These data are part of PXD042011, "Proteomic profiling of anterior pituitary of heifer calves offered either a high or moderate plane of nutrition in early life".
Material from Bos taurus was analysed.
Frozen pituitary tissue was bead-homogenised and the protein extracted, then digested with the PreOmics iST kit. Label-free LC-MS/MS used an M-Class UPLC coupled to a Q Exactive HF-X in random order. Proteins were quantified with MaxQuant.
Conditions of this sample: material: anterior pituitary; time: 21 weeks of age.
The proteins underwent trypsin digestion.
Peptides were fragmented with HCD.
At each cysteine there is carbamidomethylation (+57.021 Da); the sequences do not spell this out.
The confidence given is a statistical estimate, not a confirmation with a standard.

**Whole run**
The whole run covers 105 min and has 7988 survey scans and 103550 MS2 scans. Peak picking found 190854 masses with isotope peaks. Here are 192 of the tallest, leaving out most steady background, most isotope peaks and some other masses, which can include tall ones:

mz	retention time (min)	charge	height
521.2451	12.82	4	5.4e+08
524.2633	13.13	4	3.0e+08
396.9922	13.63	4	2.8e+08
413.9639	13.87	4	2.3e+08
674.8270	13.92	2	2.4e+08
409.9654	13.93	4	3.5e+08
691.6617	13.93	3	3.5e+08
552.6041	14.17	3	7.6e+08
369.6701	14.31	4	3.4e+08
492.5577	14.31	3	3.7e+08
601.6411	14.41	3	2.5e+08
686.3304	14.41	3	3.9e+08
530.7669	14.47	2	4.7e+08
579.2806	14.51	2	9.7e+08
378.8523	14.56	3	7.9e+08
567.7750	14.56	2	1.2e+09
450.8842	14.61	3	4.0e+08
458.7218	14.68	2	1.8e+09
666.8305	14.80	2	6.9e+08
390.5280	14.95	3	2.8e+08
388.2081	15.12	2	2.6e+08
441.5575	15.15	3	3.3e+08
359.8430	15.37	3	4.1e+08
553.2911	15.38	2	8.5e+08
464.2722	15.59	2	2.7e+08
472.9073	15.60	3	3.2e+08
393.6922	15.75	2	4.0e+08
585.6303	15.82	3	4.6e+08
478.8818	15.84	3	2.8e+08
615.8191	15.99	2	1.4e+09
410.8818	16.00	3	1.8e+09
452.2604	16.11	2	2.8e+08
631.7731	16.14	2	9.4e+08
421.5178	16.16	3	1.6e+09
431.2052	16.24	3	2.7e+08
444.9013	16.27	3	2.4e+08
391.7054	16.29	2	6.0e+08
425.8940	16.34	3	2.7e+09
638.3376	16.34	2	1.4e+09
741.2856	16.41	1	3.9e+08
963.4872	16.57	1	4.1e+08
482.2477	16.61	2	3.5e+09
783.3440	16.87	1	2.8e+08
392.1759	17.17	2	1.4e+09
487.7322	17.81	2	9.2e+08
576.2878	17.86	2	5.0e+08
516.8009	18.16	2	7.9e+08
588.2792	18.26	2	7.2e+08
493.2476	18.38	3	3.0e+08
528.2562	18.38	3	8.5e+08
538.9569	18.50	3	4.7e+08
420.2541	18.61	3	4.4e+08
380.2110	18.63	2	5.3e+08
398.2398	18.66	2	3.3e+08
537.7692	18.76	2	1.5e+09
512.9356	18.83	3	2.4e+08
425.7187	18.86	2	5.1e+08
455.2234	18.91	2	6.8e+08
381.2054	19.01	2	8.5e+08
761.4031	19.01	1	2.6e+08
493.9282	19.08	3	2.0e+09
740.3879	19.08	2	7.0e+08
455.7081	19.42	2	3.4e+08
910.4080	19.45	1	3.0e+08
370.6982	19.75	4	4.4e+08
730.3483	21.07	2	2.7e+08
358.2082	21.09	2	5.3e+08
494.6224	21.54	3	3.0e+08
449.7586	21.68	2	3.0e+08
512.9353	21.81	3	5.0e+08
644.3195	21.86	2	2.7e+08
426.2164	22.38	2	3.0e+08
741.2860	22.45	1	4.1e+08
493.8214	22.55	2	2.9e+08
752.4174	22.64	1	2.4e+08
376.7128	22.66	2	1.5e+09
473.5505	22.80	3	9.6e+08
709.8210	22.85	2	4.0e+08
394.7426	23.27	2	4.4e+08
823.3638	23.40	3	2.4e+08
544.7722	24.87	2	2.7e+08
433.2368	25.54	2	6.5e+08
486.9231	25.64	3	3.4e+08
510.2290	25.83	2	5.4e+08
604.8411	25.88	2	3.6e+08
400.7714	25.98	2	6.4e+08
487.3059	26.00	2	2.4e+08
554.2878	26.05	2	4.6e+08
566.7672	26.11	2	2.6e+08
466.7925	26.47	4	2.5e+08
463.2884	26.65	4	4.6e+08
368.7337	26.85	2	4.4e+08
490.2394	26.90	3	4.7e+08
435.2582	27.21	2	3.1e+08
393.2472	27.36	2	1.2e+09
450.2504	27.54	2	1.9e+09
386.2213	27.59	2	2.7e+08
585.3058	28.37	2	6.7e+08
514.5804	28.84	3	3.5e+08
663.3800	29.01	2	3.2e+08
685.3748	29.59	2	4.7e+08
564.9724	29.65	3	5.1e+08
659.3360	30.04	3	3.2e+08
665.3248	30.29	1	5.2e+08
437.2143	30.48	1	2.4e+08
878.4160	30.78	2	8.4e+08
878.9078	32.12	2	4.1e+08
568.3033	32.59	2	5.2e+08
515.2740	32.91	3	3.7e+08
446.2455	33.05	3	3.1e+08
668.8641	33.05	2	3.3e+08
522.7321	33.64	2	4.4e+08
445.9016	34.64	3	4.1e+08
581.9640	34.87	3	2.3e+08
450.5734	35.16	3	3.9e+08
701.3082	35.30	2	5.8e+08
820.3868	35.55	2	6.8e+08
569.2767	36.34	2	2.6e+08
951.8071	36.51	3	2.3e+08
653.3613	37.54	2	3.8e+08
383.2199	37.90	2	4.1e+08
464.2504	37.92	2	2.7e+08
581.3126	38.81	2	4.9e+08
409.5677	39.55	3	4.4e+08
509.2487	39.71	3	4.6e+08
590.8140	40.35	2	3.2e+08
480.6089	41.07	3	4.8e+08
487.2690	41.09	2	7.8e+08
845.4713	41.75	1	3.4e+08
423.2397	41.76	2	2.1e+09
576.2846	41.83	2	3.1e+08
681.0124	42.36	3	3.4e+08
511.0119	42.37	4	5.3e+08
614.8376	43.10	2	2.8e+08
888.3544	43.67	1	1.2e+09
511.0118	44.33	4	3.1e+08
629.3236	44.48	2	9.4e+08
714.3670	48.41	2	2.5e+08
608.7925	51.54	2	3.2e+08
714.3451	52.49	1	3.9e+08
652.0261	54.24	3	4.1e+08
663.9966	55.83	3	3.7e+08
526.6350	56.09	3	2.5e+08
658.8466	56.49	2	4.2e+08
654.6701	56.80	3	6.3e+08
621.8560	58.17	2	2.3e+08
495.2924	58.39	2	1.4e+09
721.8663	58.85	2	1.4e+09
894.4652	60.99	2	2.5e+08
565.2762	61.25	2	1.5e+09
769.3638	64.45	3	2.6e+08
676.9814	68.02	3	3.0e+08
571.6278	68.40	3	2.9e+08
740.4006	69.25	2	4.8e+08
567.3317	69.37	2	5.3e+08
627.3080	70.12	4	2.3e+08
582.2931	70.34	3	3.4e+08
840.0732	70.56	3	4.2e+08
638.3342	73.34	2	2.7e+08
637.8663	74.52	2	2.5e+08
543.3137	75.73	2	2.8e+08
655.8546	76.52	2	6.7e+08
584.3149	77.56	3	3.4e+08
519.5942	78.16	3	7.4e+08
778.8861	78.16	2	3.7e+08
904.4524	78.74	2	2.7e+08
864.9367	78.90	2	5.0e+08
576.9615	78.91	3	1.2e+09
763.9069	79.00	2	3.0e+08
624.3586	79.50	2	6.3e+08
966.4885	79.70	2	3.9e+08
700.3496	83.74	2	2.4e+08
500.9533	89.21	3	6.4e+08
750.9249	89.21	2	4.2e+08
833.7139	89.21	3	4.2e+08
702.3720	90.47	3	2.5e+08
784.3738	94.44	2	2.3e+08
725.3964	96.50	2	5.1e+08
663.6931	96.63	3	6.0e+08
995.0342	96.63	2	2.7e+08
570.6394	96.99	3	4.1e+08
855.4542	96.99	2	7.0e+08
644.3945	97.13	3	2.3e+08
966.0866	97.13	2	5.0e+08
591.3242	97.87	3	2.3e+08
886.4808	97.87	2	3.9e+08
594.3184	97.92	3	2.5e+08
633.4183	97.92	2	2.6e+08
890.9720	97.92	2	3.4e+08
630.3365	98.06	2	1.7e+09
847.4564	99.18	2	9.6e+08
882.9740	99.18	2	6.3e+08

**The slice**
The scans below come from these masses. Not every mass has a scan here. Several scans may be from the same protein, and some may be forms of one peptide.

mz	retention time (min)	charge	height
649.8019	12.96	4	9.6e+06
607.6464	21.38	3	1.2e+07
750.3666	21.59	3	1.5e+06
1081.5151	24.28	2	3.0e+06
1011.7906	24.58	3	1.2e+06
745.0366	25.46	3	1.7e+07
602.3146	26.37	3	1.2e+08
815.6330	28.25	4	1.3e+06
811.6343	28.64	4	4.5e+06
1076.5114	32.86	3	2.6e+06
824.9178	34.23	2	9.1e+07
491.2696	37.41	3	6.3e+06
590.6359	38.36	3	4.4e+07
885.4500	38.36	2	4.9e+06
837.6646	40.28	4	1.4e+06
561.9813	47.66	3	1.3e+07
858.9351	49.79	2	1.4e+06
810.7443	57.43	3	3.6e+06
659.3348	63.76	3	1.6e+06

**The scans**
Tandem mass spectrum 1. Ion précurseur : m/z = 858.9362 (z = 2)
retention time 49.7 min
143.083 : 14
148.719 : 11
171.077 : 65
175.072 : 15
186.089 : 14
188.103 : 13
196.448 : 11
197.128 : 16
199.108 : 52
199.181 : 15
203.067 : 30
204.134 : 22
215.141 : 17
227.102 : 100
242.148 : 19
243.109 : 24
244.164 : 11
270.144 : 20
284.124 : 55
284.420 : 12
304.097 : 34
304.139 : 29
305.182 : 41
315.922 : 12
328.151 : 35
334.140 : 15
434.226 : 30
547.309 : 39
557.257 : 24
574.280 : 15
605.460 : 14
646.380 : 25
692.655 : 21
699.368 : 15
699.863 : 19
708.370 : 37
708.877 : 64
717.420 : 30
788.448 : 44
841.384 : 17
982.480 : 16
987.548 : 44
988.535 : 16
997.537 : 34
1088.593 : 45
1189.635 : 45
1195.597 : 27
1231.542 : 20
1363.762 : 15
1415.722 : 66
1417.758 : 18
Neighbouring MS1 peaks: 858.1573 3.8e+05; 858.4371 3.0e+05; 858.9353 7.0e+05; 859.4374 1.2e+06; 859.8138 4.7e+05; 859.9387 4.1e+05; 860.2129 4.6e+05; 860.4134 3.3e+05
Likeliest peptide: DSVPETTQAAAVLETGK, probability 99%
From: Double-stranded RNA-specific adenosine deaminase (ADAR, A0AAA9S255)
Peak annotations: int. AA 143.08; a2 175.07; int. VP 197.13; int. PE-CO 199.11; b2 203.07; y2 204.13; int. PE 227.10; int. AAV 242.15; b3-H2O 284.12; y3 305.18; int. PET 328.15; y4 434.23; y5 547.31; int. PETTQ 557.26; y6 646.38; y14-H2O^2+ 699.37; y14-NH3^2+ 699.86; y14^2+ 708.37; y7 717.42; y8 788.45; y10 987.55; y11 1088.59; y12 1189.64; y14 1415.72

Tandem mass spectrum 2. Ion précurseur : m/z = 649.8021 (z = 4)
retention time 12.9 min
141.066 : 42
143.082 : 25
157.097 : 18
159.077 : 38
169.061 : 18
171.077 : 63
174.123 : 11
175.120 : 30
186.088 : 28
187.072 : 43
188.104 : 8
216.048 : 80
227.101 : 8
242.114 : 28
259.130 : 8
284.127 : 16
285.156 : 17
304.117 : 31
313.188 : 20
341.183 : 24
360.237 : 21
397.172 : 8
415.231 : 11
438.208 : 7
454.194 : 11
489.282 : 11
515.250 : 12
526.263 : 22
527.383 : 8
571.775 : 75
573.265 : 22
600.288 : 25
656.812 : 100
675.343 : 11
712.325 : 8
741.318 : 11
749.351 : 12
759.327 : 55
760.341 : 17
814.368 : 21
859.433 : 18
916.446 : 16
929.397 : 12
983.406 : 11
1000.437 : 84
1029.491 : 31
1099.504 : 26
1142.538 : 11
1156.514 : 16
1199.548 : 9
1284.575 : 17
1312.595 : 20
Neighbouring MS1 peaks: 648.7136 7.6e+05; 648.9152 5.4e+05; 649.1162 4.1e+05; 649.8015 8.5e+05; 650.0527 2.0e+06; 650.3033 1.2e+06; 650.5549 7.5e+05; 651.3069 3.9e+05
Likeliest peptide: GESGNKGEP[Oxidation]GAVGQP[Oxidation]GP[Oxidation]P[Oxidation]GPSGEEGKR, probability 75%; else something else, probability 25%
From: Collagen alpha-2(I) chain (COL1A2, P02465), if the peptide is right
Peak annotations: int. P[Oxidation]G-CO 143.08; int. VG 157.10; a2 159.08; b2-H2O 169.06; int. P[Oxidation]G 171.08; y1 175.12; int. GQ 186.09; b2 187.07; int. P[Oxidation]P[Oxidation] 227.10; int. QP[Oxidation] 242.11; int. P[Oxidation]GP[Oxidation] 284.13; int. VGQ 285.16; int. P[Oxidation]GAV 341.18; y3 360.24; int. P[Oxidation]GP[Oxidation]P[Oxidation] 397.17; y13^3+ 438.21; int. P[Oxidation]GP[Oxidation]P[Oxidation]G 454.19; y4 489.28; y10^2+ 515.25; int. P[Oxidation]GAVGQ 526.26; y11^2+ 571.78; b6 573.27; y12^2+ 600.29; y13^2+ 656.81; y6 675.34; y14-NH3^2+ 712.33; b8-H2O 741.32; y15^2+ 749.35; b8 759.33; y8 859.43; y9 916.45; b10 929.40; b11-NH3 983.41; b11 1000.44; y10 1029.49; b12 1099.50; y11 1142.54; b13 1156.51; y12 1199.55; b14 1284.58; y13 1312.60

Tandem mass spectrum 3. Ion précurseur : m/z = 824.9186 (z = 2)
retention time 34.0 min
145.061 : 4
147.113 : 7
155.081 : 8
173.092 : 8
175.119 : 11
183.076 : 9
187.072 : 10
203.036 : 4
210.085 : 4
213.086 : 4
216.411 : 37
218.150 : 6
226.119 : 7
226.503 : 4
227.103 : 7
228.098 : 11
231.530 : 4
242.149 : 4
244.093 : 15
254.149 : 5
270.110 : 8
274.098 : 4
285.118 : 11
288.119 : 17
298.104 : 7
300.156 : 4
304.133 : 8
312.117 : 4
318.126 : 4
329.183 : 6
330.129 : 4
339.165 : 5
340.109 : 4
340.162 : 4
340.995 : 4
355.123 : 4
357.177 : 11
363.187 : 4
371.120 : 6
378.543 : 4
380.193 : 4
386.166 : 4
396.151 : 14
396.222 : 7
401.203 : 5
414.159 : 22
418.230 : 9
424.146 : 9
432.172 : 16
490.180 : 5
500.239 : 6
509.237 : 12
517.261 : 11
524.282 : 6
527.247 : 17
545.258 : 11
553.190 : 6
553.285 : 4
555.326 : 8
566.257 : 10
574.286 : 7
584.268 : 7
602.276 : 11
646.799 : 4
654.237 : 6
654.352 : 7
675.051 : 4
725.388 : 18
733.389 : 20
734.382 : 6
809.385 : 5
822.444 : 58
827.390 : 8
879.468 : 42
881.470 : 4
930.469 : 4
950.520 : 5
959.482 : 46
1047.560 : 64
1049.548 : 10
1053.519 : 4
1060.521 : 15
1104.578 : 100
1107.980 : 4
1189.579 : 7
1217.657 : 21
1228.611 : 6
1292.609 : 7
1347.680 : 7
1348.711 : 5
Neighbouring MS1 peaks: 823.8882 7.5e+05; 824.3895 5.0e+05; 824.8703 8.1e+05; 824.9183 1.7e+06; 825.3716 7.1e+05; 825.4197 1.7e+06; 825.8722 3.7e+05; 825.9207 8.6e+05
Likeliest peptide: GSTGEIGPAGPP[Oxidation]GPP[Oxidation]GLR, probability 70%; else something else, probability 30%
From: Collagen alpha-2(I) chain (COL1A2, P02465), if the peptide is right
Peak annotations: b2 145.06; int. GP 155.08; y1 175.12; int. GE 187.07; int. GPA 226.12; b3-H2O 228.10; int. TGE-H2O 270.11; b4-H2O 285.12; int. TGE 288.12; int. GEI 300.16; int. AGPP[Oxidation] 339.17; int. GEIG 357.18; int. TGEI 401.20; b5-H2O 414.16; b5 432.17; a6 517.26; y11^2+ 524.28; b6-H2O 527.25; b6 545.26; y5 555.33; a7 574.29; b7-H2O 584.27; b7 602.28; y7 725.39; b10-H2O 809.39; y8 822.44; b10 827.39; y9 879.47; y10 950.52; y11 1047.56; y12 1104.58; y13 1217.66

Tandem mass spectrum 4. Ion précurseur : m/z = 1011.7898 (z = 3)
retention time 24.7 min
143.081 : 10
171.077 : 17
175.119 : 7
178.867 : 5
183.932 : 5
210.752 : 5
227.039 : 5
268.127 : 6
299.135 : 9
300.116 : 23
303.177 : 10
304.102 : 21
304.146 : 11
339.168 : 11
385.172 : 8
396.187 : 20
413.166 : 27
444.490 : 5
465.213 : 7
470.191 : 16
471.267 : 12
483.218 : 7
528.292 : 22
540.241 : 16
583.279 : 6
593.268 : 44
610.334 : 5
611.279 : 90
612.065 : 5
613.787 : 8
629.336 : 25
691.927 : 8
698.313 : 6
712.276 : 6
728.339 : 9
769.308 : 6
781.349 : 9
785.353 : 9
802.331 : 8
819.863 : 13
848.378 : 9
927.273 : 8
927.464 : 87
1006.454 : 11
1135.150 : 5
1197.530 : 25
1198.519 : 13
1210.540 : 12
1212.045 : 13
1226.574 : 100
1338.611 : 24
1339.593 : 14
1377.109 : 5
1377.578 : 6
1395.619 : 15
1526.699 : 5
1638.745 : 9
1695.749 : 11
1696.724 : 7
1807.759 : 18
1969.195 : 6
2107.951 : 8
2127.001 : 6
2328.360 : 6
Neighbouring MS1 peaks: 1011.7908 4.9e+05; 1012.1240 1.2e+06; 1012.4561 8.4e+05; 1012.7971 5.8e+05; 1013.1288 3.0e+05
Likeliest peptide: GPP[Oxidation]GASGAP[Oxidation]GPQGFQGP[Oxidation]P[Oxidation]GEP[Oxidation]GEP[Oxidation]GQTGPAGAR, probability 50%; else GP[Oxidation]PGASGAP[Oxidation]GPQGFQGP[Oxidation]P[Oxidation]GEP[Oxidation]GEP[Oxidation]GQTGPAGAR, probability 25%; else something else, probability 25%
From: Collagen alpha-2(I) chain (COL1A2, P02465), if the peptide is right
Peak annotations under the best match: int. P[Oxidation]G-CO 143.08; int. P[Oxidation]G 171.08; y1 175.12; b3 268.13; int. QGP[Oxidation] 299.14; int. P[Oxidation]GE 300.12; y3 303.18; int. PP[Oxidation]GA 339.17; b5 396.19; int. P[Oxidation]P[Oxidation]GE 413.17; b6-H2O 465.21; y5 471.27; b6 483.22; y6 528.29; b7 540.24; a8 583.28; b8-H2O 593.27; b8 611.28; y13^2+ 613.79; y7 629.34; y15-NH3^2+ 698.31; b10 781.35; y17^2+ 819.86; y18^2+ 848.38; y10 927.46; b12 1006.45; b14 1210.54; y25^2+ 1212.05; y13 1226.57; b15 1338.61; b16 1395.62; y17 1638.75; y18 1695.75; b20 1807.76

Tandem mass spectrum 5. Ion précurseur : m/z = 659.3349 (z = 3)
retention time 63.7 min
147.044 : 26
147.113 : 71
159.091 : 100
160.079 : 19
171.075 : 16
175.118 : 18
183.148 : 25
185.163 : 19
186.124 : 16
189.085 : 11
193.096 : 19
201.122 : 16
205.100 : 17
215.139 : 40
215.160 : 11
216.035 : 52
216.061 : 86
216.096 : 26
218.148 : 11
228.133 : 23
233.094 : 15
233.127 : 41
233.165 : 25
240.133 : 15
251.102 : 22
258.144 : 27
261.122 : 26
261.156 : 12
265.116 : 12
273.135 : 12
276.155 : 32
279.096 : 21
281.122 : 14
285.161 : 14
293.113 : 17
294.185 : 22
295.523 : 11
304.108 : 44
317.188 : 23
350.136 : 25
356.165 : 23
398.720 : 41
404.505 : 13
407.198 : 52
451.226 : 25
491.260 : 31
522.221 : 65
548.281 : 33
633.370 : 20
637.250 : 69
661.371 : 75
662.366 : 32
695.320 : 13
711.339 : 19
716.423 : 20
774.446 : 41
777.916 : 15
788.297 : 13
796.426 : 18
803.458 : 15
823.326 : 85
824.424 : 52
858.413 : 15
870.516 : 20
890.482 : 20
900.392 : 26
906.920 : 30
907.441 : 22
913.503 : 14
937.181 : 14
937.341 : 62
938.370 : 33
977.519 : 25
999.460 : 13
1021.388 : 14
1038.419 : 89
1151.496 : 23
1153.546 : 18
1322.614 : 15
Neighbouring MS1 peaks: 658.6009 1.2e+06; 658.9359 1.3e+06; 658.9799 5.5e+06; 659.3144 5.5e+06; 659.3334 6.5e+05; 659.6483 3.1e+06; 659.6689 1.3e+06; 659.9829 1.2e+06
Likeliest peptide: ICDHLFNVSSSSALNLAK, probability 90%
From: Double-stranded RNA-specific adenosine deaminase (ADAR, A0AAA9S255)
Peak annotations: y1 147.11; y2-NH3 201.12; y2 218.15; y7 716.42; y8 803.46; y9 890.48; b7 900.39; b17-NH3^2+ 906.92; y10 977.52; b8 999.46

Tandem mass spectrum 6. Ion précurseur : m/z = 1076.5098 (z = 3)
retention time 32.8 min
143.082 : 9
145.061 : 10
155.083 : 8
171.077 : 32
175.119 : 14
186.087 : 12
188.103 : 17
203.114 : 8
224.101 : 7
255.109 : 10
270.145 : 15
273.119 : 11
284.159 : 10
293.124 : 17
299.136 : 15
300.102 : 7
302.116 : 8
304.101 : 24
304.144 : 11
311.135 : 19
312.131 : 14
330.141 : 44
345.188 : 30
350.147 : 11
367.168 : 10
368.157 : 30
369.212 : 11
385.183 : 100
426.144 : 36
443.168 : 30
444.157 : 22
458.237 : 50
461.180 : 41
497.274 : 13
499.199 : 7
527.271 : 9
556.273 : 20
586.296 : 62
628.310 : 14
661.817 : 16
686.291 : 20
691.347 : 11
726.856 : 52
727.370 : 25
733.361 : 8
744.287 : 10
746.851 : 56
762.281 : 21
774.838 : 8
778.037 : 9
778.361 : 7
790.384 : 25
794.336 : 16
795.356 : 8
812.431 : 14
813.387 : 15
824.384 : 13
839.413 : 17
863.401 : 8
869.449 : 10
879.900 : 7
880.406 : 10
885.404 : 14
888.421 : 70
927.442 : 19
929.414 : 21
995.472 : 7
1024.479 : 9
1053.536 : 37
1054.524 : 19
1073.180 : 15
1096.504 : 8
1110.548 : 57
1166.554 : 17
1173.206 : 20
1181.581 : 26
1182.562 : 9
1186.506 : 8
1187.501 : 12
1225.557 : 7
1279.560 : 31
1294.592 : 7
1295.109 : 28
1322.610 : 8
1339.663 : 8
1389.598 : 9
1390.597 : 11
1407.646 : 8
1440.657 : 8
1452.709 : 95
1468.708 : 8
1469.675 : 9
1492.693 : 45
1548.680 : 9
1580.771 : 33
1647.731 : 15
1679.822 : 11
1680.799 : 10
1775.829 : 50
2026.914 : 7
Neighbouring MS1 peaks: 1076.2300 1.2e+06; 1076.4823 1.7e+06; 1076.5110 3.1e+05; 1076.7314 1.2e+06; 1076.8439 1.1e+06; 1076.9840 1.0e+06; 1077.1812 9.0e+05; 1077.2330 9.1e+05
Likeliest peptide: GPSGP[Oxidation]P[Oxidation]GPDGNKGEP[Oxidation]GVVGAP[Oxidation]GTAGPSGPSGLPGER, probability 20%; else GPSGPP[Oxidation]GP[Oxidation]DGNKGEP[Oxidation]GVVGAP[Oxidation]GTAGPSGPSGLPGER, probability 20%; else something else, probability 60%
From: Collagen alpha-2(I) chain (COL1A2, P02465), if the peptide is right
Peak annotations under the best match: b2 155.08; y1 175.12; b3-H2O 224.10; int. P[Oxidation]GV 270.15; b4 299.14; int. P[Oxidation]GVV 369.21; y4 458.24; int. P[Oxidation]GVVGA 497.27; y11^2+ 527.27; y15-NH3^2+ 661.82; y16^2+ 726.86; b17^2+ 774.84; b9 794.34; y8 812.43; b18^2+ 824.38; y9 869.45; b20-NH3^2+ 879.90; b20-NH3^2+ 13C 880.41; b20^2+ 888.42; y11 1053.54; y12 1110.55; y13 1181.58; b14 1279.56; y15-NH3 1322.61; y15 1339.66; y16 1452.71; b17 1548.68; y18 1580.77; b18 1647.73; y19 1679.82; b20 1775.83

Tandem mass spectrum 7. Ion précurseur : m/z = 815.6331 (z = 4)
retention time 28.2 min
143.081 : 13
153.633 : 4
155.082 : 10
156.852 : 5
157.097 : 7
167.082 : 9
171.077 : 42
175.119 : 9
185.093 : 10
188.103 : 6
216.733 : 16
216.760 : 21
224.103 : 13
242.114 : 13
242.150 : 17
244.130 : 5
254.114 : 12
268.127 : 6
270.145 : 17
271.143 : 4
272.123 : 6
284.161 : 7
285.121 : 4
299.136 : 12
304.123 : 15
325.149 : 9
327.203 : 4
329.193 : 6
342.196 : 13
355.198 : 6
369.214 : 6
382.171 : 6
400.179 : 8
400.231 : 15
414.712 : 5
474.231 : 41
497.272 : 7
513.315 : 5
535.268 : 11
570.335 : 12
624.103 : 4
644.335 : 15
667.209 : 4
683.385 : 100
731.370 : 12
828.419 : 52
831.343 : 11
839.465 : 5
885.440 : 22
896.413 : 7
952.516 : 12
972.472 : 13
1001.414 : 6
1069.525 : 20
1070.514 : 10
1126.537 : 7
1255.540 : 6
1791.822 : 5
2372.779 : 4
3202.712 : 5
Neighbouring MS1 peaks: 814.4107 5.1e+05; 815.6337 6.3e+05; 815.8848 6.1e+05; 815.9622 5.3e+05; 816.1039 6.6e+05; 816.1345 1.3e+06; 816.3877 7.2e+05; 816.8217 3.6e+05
Likeliest peptide: GPSGP[Oxidation]P[Oxidation]GP[Oxidation]DGNKGEP[Oxidation]GVVGAP[Oxidation]GTAGPSGPSGLP[Oxidation]GER, probability 30%; else something else, probability 70%
From: Collagen alpha-2(I) chain (COL1A2, P02465), if the peptide is right
Peak annotations: b2 155.08; y1 175.12; b3-H2O 224.10; b3 242.11; int. P[Oxidation]GT-H2O 254.11; int. P[Oxidation]GV 270.15; int. P[Oxidation]GT 272.12; int. GLP[Oxidation] 284.16; b4 299.14; int. VVGA 327.20; int. PSGL 355.20; int. P[Oxidation]GVV 369.21; y8^2+ 414.71; y4 474.23; int. P[Oxidation]GVVGA 497.27; y11^2+ 535.27; y6 644.34; y7 731.37; y8 828.42; y9 885.44; b20^2+ 896.41; y10 972.47; y11 1069.53; y12 1126.54; b20 1791.82

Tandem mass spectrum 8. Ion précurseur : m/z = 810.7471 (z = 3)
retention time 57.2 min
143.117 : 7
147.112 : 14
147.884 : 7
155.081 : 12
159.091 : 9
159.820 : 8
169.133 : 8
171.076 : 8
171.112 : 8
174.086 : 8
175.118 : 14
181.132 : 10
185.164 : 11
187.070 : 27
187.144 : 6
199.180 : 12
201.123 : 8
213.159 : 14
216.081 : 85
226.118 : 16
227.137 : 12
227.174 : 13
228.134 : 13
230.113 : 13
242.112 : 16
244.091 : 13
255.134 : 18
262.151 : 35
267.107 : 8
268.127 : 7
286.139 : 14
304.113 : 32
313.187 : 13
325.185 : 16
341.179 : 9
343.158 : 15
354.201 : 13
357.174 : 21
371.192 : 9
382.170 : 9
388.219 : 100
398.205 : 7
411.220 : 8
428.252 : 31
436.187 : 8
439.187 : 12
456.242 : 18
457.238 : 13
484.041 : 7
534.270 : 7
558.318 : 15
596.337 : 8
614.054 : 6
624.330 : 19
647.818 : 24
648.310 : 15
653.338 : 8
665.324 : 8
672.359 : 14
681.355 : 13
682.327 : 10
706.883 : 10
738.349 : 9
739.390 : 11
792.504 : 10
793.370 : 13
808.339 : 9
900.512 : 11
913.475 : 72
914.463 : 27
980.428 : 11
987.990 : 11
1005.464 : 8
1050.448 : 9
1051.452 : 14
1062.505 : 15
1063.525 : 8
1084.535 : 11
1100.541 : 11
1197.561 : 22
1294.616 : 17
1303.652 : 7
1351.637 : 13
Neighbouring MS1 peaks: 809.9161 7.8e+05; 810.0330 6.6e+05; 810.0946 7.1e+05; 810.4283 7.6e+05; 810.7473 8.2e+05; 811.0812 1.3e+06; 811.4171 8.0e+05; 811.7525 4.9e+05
Likeliest peptide: GEVGLP[Oxidation]GLSGPVGPP[Oxidation]GNP[Oxidation]GANGLP[Oxidation]GAK, probability 75%; else something else, probability 25%
From: Collagen alpha-2(I) chain (COL1A2, P02465), if the peptide is right
Peak annotations: y1 147.11; b2 187.07; y2-NH3 201.12; int. SGP 242.11; b3-H2O 268.13; b3 286.14; int. GLP[Oxidation]G 341.18; b4 343.16; y4-NH3 371.19; int. PP[Oxidation]GN 382.17; y4 388.22; b5 456.24; y10^2+ 457.24; y6 558.32; y14^2+ 647.82; y7 672.36; b8 739.39; y10 913.48; y22^2+ 987.99; y12 1084.54; y13 1197.56; y14 1294.62; y15 1351.64

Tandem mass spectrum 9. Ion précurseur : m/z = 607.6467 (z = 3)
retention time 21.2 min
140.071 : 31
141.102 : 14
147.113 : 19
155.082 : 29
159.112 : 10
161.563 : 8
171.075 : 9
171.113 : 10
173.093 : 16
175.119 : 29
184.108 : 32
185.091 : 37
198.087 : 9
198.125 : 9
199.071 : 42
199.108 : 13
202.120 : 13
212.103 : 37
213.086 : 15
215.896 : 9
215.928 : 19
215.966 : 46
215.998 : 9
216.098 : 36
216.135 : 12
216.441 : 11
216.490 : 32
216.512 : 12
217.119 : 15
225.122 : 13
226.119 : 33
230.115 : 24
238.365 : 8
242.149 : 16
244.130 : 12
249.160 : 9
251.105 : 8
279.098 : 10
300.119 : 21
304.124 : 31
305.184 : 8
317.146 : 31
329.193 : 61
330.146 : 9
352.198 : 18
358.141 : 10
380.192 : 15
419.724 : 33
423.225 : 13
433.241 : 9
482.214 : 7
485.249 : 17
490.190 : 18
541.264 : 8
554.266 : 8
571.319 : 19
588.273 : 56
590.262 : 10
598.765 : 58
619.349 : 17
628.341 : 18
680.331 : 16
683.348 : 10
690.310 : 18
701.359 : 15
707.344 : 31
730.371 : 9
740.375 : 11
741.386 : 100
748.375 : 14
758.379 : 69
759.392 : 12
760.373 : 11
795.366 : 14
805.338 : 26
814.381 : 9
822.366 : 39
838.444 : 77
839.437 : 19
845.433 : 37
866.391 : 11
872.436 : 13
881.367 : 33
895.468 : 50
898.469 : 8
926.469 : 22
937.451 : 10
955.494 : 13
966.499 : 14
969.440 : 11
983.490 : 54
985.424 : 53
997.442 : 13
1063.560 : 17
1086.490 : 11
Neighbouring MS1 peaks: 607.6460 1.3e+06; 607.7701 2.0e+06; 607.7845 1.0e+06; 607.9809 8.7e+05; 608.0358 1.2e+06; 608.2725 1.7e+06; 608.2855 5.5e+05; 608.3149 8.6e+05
Likeliest peptide: RGSTGEIGPAGPP[Oxidation]GP[Oxidation]P[Oxidation]GLR, probability 75%; else something else, probability 25%
From: Collagen alpha-2(I) chain (COL1A2, P02465), if the peptide is right
Peak annotations: y1 175.12; int. GPA 226.12; y8^2+ 419.72; y5 571.32; b6 588.27; y6 628.34; b7-H2O 683.35; b7 701.36; b8-H2O 740.38; y7 741.39; b8 758.38; y8 838.44; y9 895.47; a10 898.47; b10 926.47; a11 955.49; y10 966.50; b11 983.49; y11 1063.56

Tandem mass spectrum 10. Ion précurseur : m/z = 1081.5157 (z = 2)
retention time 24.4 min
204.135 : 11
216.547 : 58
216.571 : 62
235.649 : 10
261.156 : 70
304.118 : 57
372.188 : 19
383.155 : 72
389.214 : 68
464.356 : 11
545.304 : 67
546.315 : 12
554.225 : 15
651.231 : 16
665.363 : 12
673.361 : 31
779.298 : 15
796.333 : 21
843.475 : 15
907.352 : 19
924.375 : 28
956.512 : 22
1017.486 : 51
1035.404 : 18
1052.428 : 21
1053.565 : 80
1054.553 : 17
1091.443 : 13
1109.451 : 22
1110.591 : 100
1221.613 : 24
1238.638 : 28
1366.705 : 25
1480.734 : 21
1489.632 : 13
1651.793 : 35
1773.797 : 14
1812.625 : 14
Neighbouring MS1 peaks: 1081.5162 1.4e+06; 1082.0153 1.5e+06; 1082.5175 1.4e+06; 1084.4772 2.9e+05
Likeliest peptide: GAP[Oxidation]GPDGNNGAQGPP[Oxidation]GLQGVQGGK, probability 65%; else something else, probability 35%
From: Collagen alpha-2(I) chain (COL1A2, P02465), if the peptide is right
Peak annotations: y2 204.14; y3 261.16; y4-NH3 372.19; int. P[Oxidation]GPD 383.16; y4 389.21; y6 545.30; y7 673.36; b9-NH3 779.30; b9 796.33; y9 843.48; b11-NH3 907.35; b11 924.38; y10 956.51; y22^2+ 1017.49; b12-NH3 1035.40; b12 1052.43; y11 1053.57; b13-H2O 1091.44; b13 1109.45; y12 1110.59; y13-NH3 1221.61; y13 1238.64; y15 1366.71; y16 1480.73; y18 1651.79; b20 1773.80

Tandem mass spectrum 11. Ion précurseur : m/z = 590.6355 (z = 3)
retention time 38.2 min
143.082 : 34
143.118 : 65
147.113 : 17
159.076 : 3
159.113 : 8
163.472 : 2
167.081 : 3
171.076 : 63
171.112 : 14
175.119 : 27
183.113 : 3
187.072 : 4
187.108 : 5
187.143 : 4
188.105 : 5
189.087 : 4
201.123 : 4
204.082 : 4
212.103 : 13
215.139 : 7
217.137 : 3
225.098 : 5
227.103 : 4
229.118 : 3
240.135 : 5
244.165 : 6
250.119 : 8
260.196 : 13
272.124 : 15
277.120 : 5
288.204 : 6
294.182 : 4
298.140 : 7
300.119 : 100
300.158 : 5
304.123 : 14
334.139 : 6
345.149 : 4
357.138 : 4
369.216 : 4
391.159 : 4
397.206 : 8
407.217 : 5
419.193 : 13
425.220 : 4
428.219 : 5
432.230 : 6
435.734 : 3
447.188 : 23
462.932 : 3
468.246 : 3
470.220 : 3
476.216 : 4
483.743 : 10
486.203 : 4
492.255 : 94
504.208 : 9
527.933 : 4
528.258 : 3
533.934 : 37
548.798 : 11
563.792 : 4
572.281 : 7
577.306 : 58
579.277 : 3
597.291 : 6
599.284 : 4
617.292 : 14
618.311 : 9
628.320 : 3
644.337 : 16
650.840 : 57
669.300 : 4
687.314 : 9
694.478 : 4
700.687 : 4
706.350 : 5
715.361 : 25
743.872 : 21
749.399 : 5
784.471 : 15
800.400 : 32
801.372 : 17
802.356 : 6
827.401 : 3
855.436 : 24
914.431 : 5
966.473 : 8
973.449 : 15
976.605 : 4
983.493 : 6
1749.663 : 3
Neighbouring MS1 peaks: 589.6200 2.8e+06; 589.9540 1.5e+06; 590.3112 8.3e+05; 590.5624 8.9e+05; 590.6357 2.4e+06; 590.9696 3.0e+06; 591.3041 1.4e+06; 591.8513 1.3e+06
Likeliest peptide: GIP[Oxidation]GEFGLP[Oxidation]GPAGARGER, probability 90%
From: Collagen alpha-2(I) chain (COL1A2, P02465)
Peak annotations: int. P[Oxidation]G-CO 143.08; a2 143.12; int. GE-CO 159.08; int. P[Oxidation]G 171.08; b2 171.11; y1 175.12; int. GE 187.07; int. EF 277.12; int. P[Oxidation]GE 300.12; int. GEF 334.14; int. GEFG 391.16; y8^2+ 407.22; y9^2+ 435.73; int. P[Oxidation]GEF 447.19; b5 470.22; y10-NH3^2+ 483.74; y10^2+ 492.26; int. P[Oxidation]GEFG 504.21; y16^3+ 533.93; y11^2+ 548.80; y12^2+ 577.31; b6-H2O 599.28; b6 617.29; y6-NH3 628.32; y13^2+ 650.84; y14-H2O^2+ 706.35; y14^2+ 715.36; y15^2+ 743.87; y16^2+ 800.40; y10-NH3 966.47; y10 983.49

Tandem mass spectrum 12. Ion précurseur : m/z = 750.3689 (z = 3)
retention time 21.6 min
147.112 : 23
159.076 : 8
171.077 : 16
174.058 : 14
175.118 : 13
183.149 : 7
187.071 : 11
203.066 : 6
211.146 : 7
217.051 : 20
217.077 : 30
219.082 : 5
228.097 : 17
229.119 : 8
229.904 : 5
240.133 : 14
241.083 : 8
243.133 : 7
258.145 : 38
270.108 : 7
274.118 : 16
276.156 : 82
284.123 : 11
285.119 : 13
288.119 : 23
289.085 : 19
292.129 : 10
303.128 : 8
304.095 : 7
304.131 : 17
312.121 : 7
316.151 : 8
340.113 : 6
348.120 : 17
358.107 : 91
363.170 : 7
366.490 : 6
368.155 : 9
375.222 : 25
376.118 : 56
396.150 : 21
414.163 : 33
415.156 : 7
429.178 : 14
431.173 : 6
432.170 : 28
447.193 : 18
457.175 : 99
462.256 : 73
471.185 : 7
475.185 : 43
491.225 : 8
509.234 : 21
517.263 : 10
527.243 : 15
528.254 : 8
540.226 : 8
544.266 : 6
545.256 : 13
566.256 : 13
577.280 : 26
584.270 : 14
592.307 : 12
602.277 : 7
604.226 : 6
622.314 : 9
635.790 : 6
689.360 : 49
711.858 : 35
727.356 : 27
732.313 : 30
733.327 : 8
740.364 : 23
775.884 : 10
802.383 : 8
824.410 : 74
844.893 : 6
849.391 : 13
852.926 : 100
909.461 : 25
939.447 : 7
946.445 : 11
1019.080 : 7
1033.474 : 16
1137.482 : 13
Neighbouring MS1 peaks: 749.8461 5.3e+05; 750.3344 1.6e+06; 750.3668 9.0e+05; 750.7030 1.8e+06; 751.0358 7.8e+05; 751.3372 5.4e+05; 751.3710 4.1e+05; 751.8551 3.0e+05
Likeliest peptide: GSTGEIGPAGPP[Oxidation]GP[Oxidation]P[Oxidation]GLRGNP[Oxidation]GSR, probability 30%; else GSTGEIGPAGP[Oxidation]P[Oxidation]GPP[Oxidation]GLRGNP[Oxidation]GSR, probability 5%; else something else, probability 65%
From: Collagen alpha-2(I) chain (COL1A2, P02465), if the peptide is right
Peak annotations under the best match: y1 175.12; b3-H2O 228.10; int. TGE-H2O 270.11; int. P[Oxidation]GP[Oxidation] 284.12; b4-H2O 285.12; int. TGE 288.12; b4 303.13; b5-H2O 414.16; b5 432.17; a6 517.26; b6-H2O 527.24; y5-H2O 528.25; b6 545.26; b7-H2O 584.27; b7 602.28; y14^2+ 711.86; y15^2+ 740.36; y16^2+ 775.88; y17^2+ 824.41; y18^2+ 852.93

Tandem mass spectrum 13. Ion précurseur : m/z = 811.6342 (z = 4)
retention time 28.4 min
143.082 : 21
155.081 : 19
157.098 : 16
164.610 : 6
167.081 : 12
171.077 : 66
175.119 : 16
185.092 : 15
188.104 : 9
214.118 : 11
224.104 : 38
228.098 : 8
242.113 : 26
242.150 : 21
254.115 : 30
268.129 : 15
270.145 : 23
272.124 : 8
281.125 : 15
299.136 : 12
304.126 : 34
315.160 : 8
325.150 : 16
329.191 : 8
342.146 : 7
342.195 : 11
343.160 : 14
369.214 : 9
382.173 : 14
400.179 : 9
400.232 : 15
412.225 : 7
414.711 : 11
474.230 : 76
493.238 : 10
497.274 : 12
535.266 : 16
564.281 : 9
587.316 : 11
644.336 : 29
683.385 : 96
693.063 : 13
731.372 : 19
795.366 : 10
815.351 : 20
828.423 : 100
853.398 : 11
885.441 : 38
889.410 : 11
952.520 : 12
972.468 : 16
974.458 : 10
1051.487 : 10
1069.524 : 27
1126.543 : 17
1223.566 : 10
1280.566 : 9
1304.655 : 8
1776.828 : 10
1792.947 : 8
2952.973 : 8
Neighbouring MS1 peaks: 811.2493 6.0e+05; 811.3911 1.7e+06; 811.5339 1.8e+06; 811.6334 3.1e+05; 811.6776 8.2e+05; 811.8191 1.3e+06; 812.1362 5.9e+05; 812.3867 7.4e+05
Likeliest peptide: GPSGP[Oxidation]P[Oxidation]GPDGNKGEP[Oxidation]GVVGAP[Oxidation]GTAGPSGPSGLP[Oxidation]GER, probability 15%; else GPSGPP[Oxidation]GP[Oxidation]DGNKGEP[Oxidation]GVVGAP[Oxidation]GTAGPSGPSGLP[Oxidation]GER, probability 15%; else something else, probability 70%
From: Collagen alpha-2(I) chain (COL1A2, P02465), if the peptide is right
Peak annotations under the best match: int. GP[Oxidation]-CO 143.08; b2 155.08; int. GV 157.10; int. PS-H2O 167.08; int. GP[Oxidation] 171.08; y1 175.12; int. PS 185.09; a3 214.12; b3-H2O 224.10; b3 242.11; int. P[Oxidation]GT-H2O 254.12; int. P[Oxidation]GP 268.13; int. P[Oxidation]GV 270.15; int. P[Oxidation]GT 272.12; b4-H2O 281.13; b4 299.14; int. AP[Oxidation]GT 343.16; int. P[Oxidation]GVV 369.21; int. P[Oxidation]GTAG 400.18; y8^2+ 414.71; y4 474.23; int. P[Oxidation]GVVGA 497.27; y11^2+ 535.27; y5 587.32; y6 644.34; y7 731.37; y8 828.42; y9 885.44; y10 972.47; y22-NH3^2+ 974.46; y11 1069.52; y12 1126.54

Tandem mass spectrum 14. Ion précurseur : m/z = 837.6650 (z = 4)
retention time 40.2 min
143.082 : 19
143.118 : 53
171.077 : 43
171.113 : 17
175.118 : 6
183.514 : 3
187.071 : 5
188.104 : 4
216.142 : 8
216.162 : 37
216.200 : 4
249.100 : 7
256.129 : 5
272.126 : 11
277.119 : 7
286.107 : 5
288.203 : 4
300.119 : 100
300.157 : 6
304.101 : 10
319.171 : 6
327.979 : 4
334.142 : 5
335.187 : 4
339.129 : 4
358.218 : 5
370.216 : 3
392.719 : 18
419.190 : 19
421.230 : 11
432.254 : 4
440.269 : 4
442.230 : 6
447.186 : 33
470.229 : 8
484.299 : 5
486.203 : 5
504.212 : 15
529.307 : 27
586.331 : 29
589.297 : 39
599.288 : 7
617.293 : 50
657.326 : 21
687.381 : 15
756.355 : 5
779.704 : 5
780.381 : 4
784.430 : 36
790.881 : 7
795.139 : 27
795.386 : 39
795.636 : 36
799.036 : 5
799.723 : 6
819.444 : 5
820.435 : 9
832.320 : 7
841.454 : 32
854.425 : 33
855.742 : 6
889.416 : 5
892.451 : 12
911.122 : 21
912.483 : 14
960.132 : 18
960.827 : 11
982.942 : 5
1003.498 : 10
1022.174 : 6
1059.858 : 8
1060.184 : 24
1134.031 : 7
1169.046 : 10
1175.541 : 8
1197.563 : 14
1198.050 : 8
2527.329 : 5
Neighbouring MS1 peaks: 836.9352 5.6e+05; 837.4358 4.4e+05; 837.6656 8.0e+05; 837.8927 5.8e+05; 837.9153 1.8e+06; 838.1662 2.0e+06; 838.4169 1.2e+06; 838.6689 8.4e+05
Likeliest peptide: GIP[Oxidation]GEFGLP[Oxidation]GP[Oxidation]AGARGERGPP[Oxidation]GESGAAGPTGPIGSR, probability 25%; else GIP[Oxidation]GEFGLP[Oxidation]GPAGARGERGP[Oxidation]P[Oxidation]GESGAAGPTGPIGSR, probability 15%; else something else, probability 60%
From: Collagen alpha-2(I) chain (COL1A2, P02465), if the peptide is right
Peak annotations under the best match: a2 143.12; b2 171.11; y1 175.12; int. GPT 256.13; int. P[Oxidation]GE 300.12; y3 319.17; int. GEF 334.14; y7-H2O^2+ 335.19; y8^2+ 392.72; y9^2+ 421.23; y4 432.25; a5 442.23; int. P[Oxidation]GEF 447.19; b5 470.23; int. P[Oxidation]GEFG 504.21; y5 529.31; y6 586.33; a6 589.30; b6-H2O 599.29; b6 617.29; y15^2+ 657.33; y7 687.38; y8 784.43; y18^2+ 790.88; y34^4+ 795.14; y34^4+ 13C 795.39; y34^4+ 13C2 795.64; y9 841.45; y28^3+ 854.43; y30^3+ 911.12; y10 912.48; y31^3+ 960.13; y33^3+ 1022.17; y34^3+ 1059.86; y34^3+ 13C 1060.18

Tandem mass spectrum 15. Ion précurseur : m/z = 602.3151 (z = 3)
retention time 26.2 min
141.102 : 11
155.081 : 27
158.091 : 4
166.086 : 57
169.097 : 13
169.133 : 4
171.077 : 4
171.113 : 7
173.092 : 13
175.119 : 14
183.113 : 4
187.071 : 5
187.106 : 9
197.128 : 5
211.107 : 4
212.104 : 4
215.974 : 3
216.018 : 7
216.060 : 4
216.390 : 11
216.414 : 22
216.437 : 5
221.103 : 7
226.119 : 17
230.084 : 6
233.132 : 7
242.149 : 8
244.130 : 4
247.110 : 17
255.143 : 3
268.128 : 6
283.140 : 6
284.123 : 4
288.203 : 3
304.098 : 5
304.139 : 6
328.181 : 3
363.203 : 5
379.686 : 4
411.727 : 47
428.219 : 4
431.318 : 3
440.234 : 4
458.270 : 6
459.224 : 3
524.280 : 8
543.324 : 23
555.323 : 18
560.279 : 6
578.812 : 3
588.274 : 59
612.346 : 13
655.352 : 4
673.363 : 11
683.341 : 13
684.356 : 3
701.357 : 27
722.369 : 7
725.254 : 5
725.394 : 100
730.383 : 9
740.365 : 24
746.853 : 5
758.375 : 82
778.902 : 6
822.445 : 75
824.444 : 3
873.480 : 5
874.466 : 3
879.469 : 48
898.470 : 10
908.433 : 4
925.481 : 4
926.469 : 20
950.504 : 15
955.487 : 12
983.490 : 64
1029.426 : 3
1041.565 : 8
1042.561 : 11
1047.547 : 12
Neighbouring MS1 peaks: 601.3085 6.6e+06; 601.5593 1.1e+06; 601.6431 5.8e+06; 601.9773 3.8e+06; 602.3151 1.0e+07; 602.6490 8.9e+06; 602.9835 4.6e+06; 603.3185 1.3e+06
Likeliest peptide: RGSTGEIGPAGPP[Oxidation]GPP[Oxidation]GLR, probability 75%; else something else, probability 25%
From: Collagen alpha-2(I) chain (COL1A2, P02465), if the peptide is right
Peak annotations: int. PA-CO 141.10; int. GP 155.08; y1-NH3 158.09; int. PA 169.10; int. P[Oxidation]G 171.08; int. IG 171.11; y1 175.12; int. PP[Oxidation]-CO 183.11; int. GE 187.07; int. PP[Oxidation] 211.11; int. GPA 226.12; int. GPP[Oxidation] 268.13; int. GPAG 283.14; y2 288.20; y7^2+ 363.20; y8^2+ 411.73; b9^2+ 428.22; y9^2+ 440.23; y4 458.27; y11^2+ 524.28; y5 555.32; a6 560.28; b6 588.27; y6 612.35; a7 673.36; b7-H2O 683.34; b7 701.36; y7 725.39; a8 730.38; b8-H2O 740.37; b8 758.38; y8 822.45; y9 879.47; a10 898.47; b10 926.47; y10 950.50; b11 983.49

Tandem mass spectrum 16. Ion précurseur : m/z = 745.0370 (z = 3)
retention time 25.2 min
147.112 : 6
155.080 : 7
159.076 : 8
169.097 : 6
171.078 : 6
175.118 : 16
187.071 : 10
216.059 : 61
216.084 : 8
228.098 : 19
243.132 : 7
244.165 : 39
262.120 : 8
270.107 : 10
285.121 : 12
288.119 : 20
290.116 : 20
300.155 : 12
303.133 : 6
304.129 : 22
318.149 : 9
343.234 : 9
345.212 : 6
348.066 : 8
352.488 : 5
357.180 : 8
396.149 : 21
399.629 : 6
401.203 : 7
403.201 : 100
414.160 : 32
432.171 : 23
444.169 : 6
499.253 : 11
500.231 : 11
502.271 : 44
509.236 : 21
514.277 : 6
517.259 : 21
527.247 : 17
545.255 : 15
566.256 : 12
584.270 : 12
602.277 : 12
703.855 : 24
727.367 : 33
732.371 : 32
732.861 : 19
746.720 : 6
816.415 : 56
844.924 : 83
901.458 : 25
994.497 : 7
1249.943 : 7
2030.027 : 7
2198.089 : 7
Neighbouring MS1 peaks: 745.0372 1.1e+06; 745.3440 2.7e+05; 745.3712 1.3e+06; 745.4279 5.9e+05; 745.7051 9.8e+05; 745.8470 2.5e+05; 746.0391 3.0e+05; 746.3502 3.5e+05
Likeliest peptide: GSTGEIGPAGPP[Oxidation]GPP[Oxidation]GLRGNP[Oxidation]GSR, probability 30%; else something else, probability 70%
From: Collagen alpha-2(I) chain (COL1A2, P02465), if the peptide is right
Peak annotations: y1 175.12; b3-H2O 228.10; int. TGE-H2O 270.11; b4-H2O 285.12; int. TGE 288.12; int. GEI 300.16; b4 303.13; int. TGEI 401.20; b5-H2O 414.16; b5 432.17; a6 517.26; b6-H2O 527.25; b6 545.26; b7-H2O 584.27; b7 602.28; y14^2+ 703.86; y15^2+ 732.37; y17^2+ 816.42; y18^2+ 844.92; y21^2+ 994.50

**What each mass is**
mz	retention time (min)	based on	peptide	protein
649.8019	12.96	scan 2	GESGNKGEP[Oxidation]GAVGQP[Oxidation]GP[Oxidation]P[Oxidation]GPSGEEGKR (uncertain)	COL1A2, if the peptide is right
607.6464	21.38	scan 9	RGSTGEIGPAGPP[Oxidation]GP[Oxidation]P[Oxidation]GLR (uncertain)	COL1A2, if the peptide is right
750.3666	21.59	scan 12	GSTGEIGPAGPP[Oxidation]GP[Oxidation]P[Oxidation]GLRGNP[Oxidation]GSR (only a guess)	COL1A2, if the peptide is right
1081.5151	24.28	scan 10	GAP[Oxidation]GPDGNNGAQGPP[Oxidation]GLQGVQGGK (uncertain)	COL1A2, if the peptide is right
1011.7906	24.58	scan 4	GPP[Oxidation]GASGAP[Oxidation]GPQGFQGP[Oxidation]P[Oxidation]GEP[Oxidation]GEP[Oxidation]GQTGPAGAR (only a guess)	COL1A2, if the peptide is right
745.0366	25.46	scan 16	GSTGEIGPAGPP[Oxidation]GPP[Oxidation]GLRGNP[Oxidation]GSR (only a guess)	COL1A2, if the peptide is right
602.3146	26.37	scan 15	RGSTGEIGPAGPP[Oxidation]GPP[Oxidation]GLR (uncertain)	COL1A2, if the peptide is right
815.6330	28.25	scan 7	GPSGP[Oxidation]P[Oxidation]GP[Oxidation]DGNKGEP[Oxidation]GVVGAP[Oxidation]GTAGPSGPSGLP[Oxidation]GER (only a guess)	COL1A2, if the peptide is right
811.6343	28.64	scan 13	GPSGP[Oxidation]P[Oxidation]GPDGNKGEP[Oxidation]GVVGAP[Oxidation]GTAGPSGPSGLP[Oxidation]GER (only a guess)	COL1A2, if the peptide is right
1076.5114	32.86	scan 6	GPSGP[Oxidation]P[Oxidation]GPDGNKGEP[Oxidation]GVVGAP[Oxidation]GTAGPSGPSGLPGER (only a guess)	COL1A2, if the peptide is right
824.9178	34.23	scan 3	GSTGEIGPAGPP[Oxidation]GPP[Oxidation]GLR (uncertain)	COL1A2, if the peptide is right
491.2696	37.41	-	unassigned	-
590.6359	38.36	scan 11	GIP[Oxidation]GEFGLP[Oxidation]GPAGARGER	COL1A2
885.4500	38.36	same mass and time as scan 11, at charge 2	GIP[Oxidation]GEFGLP[Oxidation]GPAGARGER	COL1A2
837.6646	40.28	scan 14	GIP[Oxidation]GEFGLP[Oxidation]GP[Oxidation]AGARGERGPP[Oxidation]GESGAAGPTGPIGSR (only a guess)	COL1A2, if the peptide is right
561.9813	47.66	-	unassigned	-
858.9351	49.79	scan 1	DSVPETTQAAAVLETGK	ADAR
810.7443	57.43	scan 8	GEVGLP[Oxidation]GLSGPVGPP[Oxidation]GNP[Oxidation]GANGLP[Oxidation]GAK (uncertain)	COL1A2, if the peptide is right
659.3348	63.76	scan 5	ICDHLFNVSSSSALNLAK	ADAR

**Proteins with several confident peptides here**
- Scans 1 and 5: 2 peptides of Double-stranded RNA-specific adenosine deaminase (ADAR, A0AAA9S255). These scans cover residues 327-344 and 394-410 of its 1251 residues.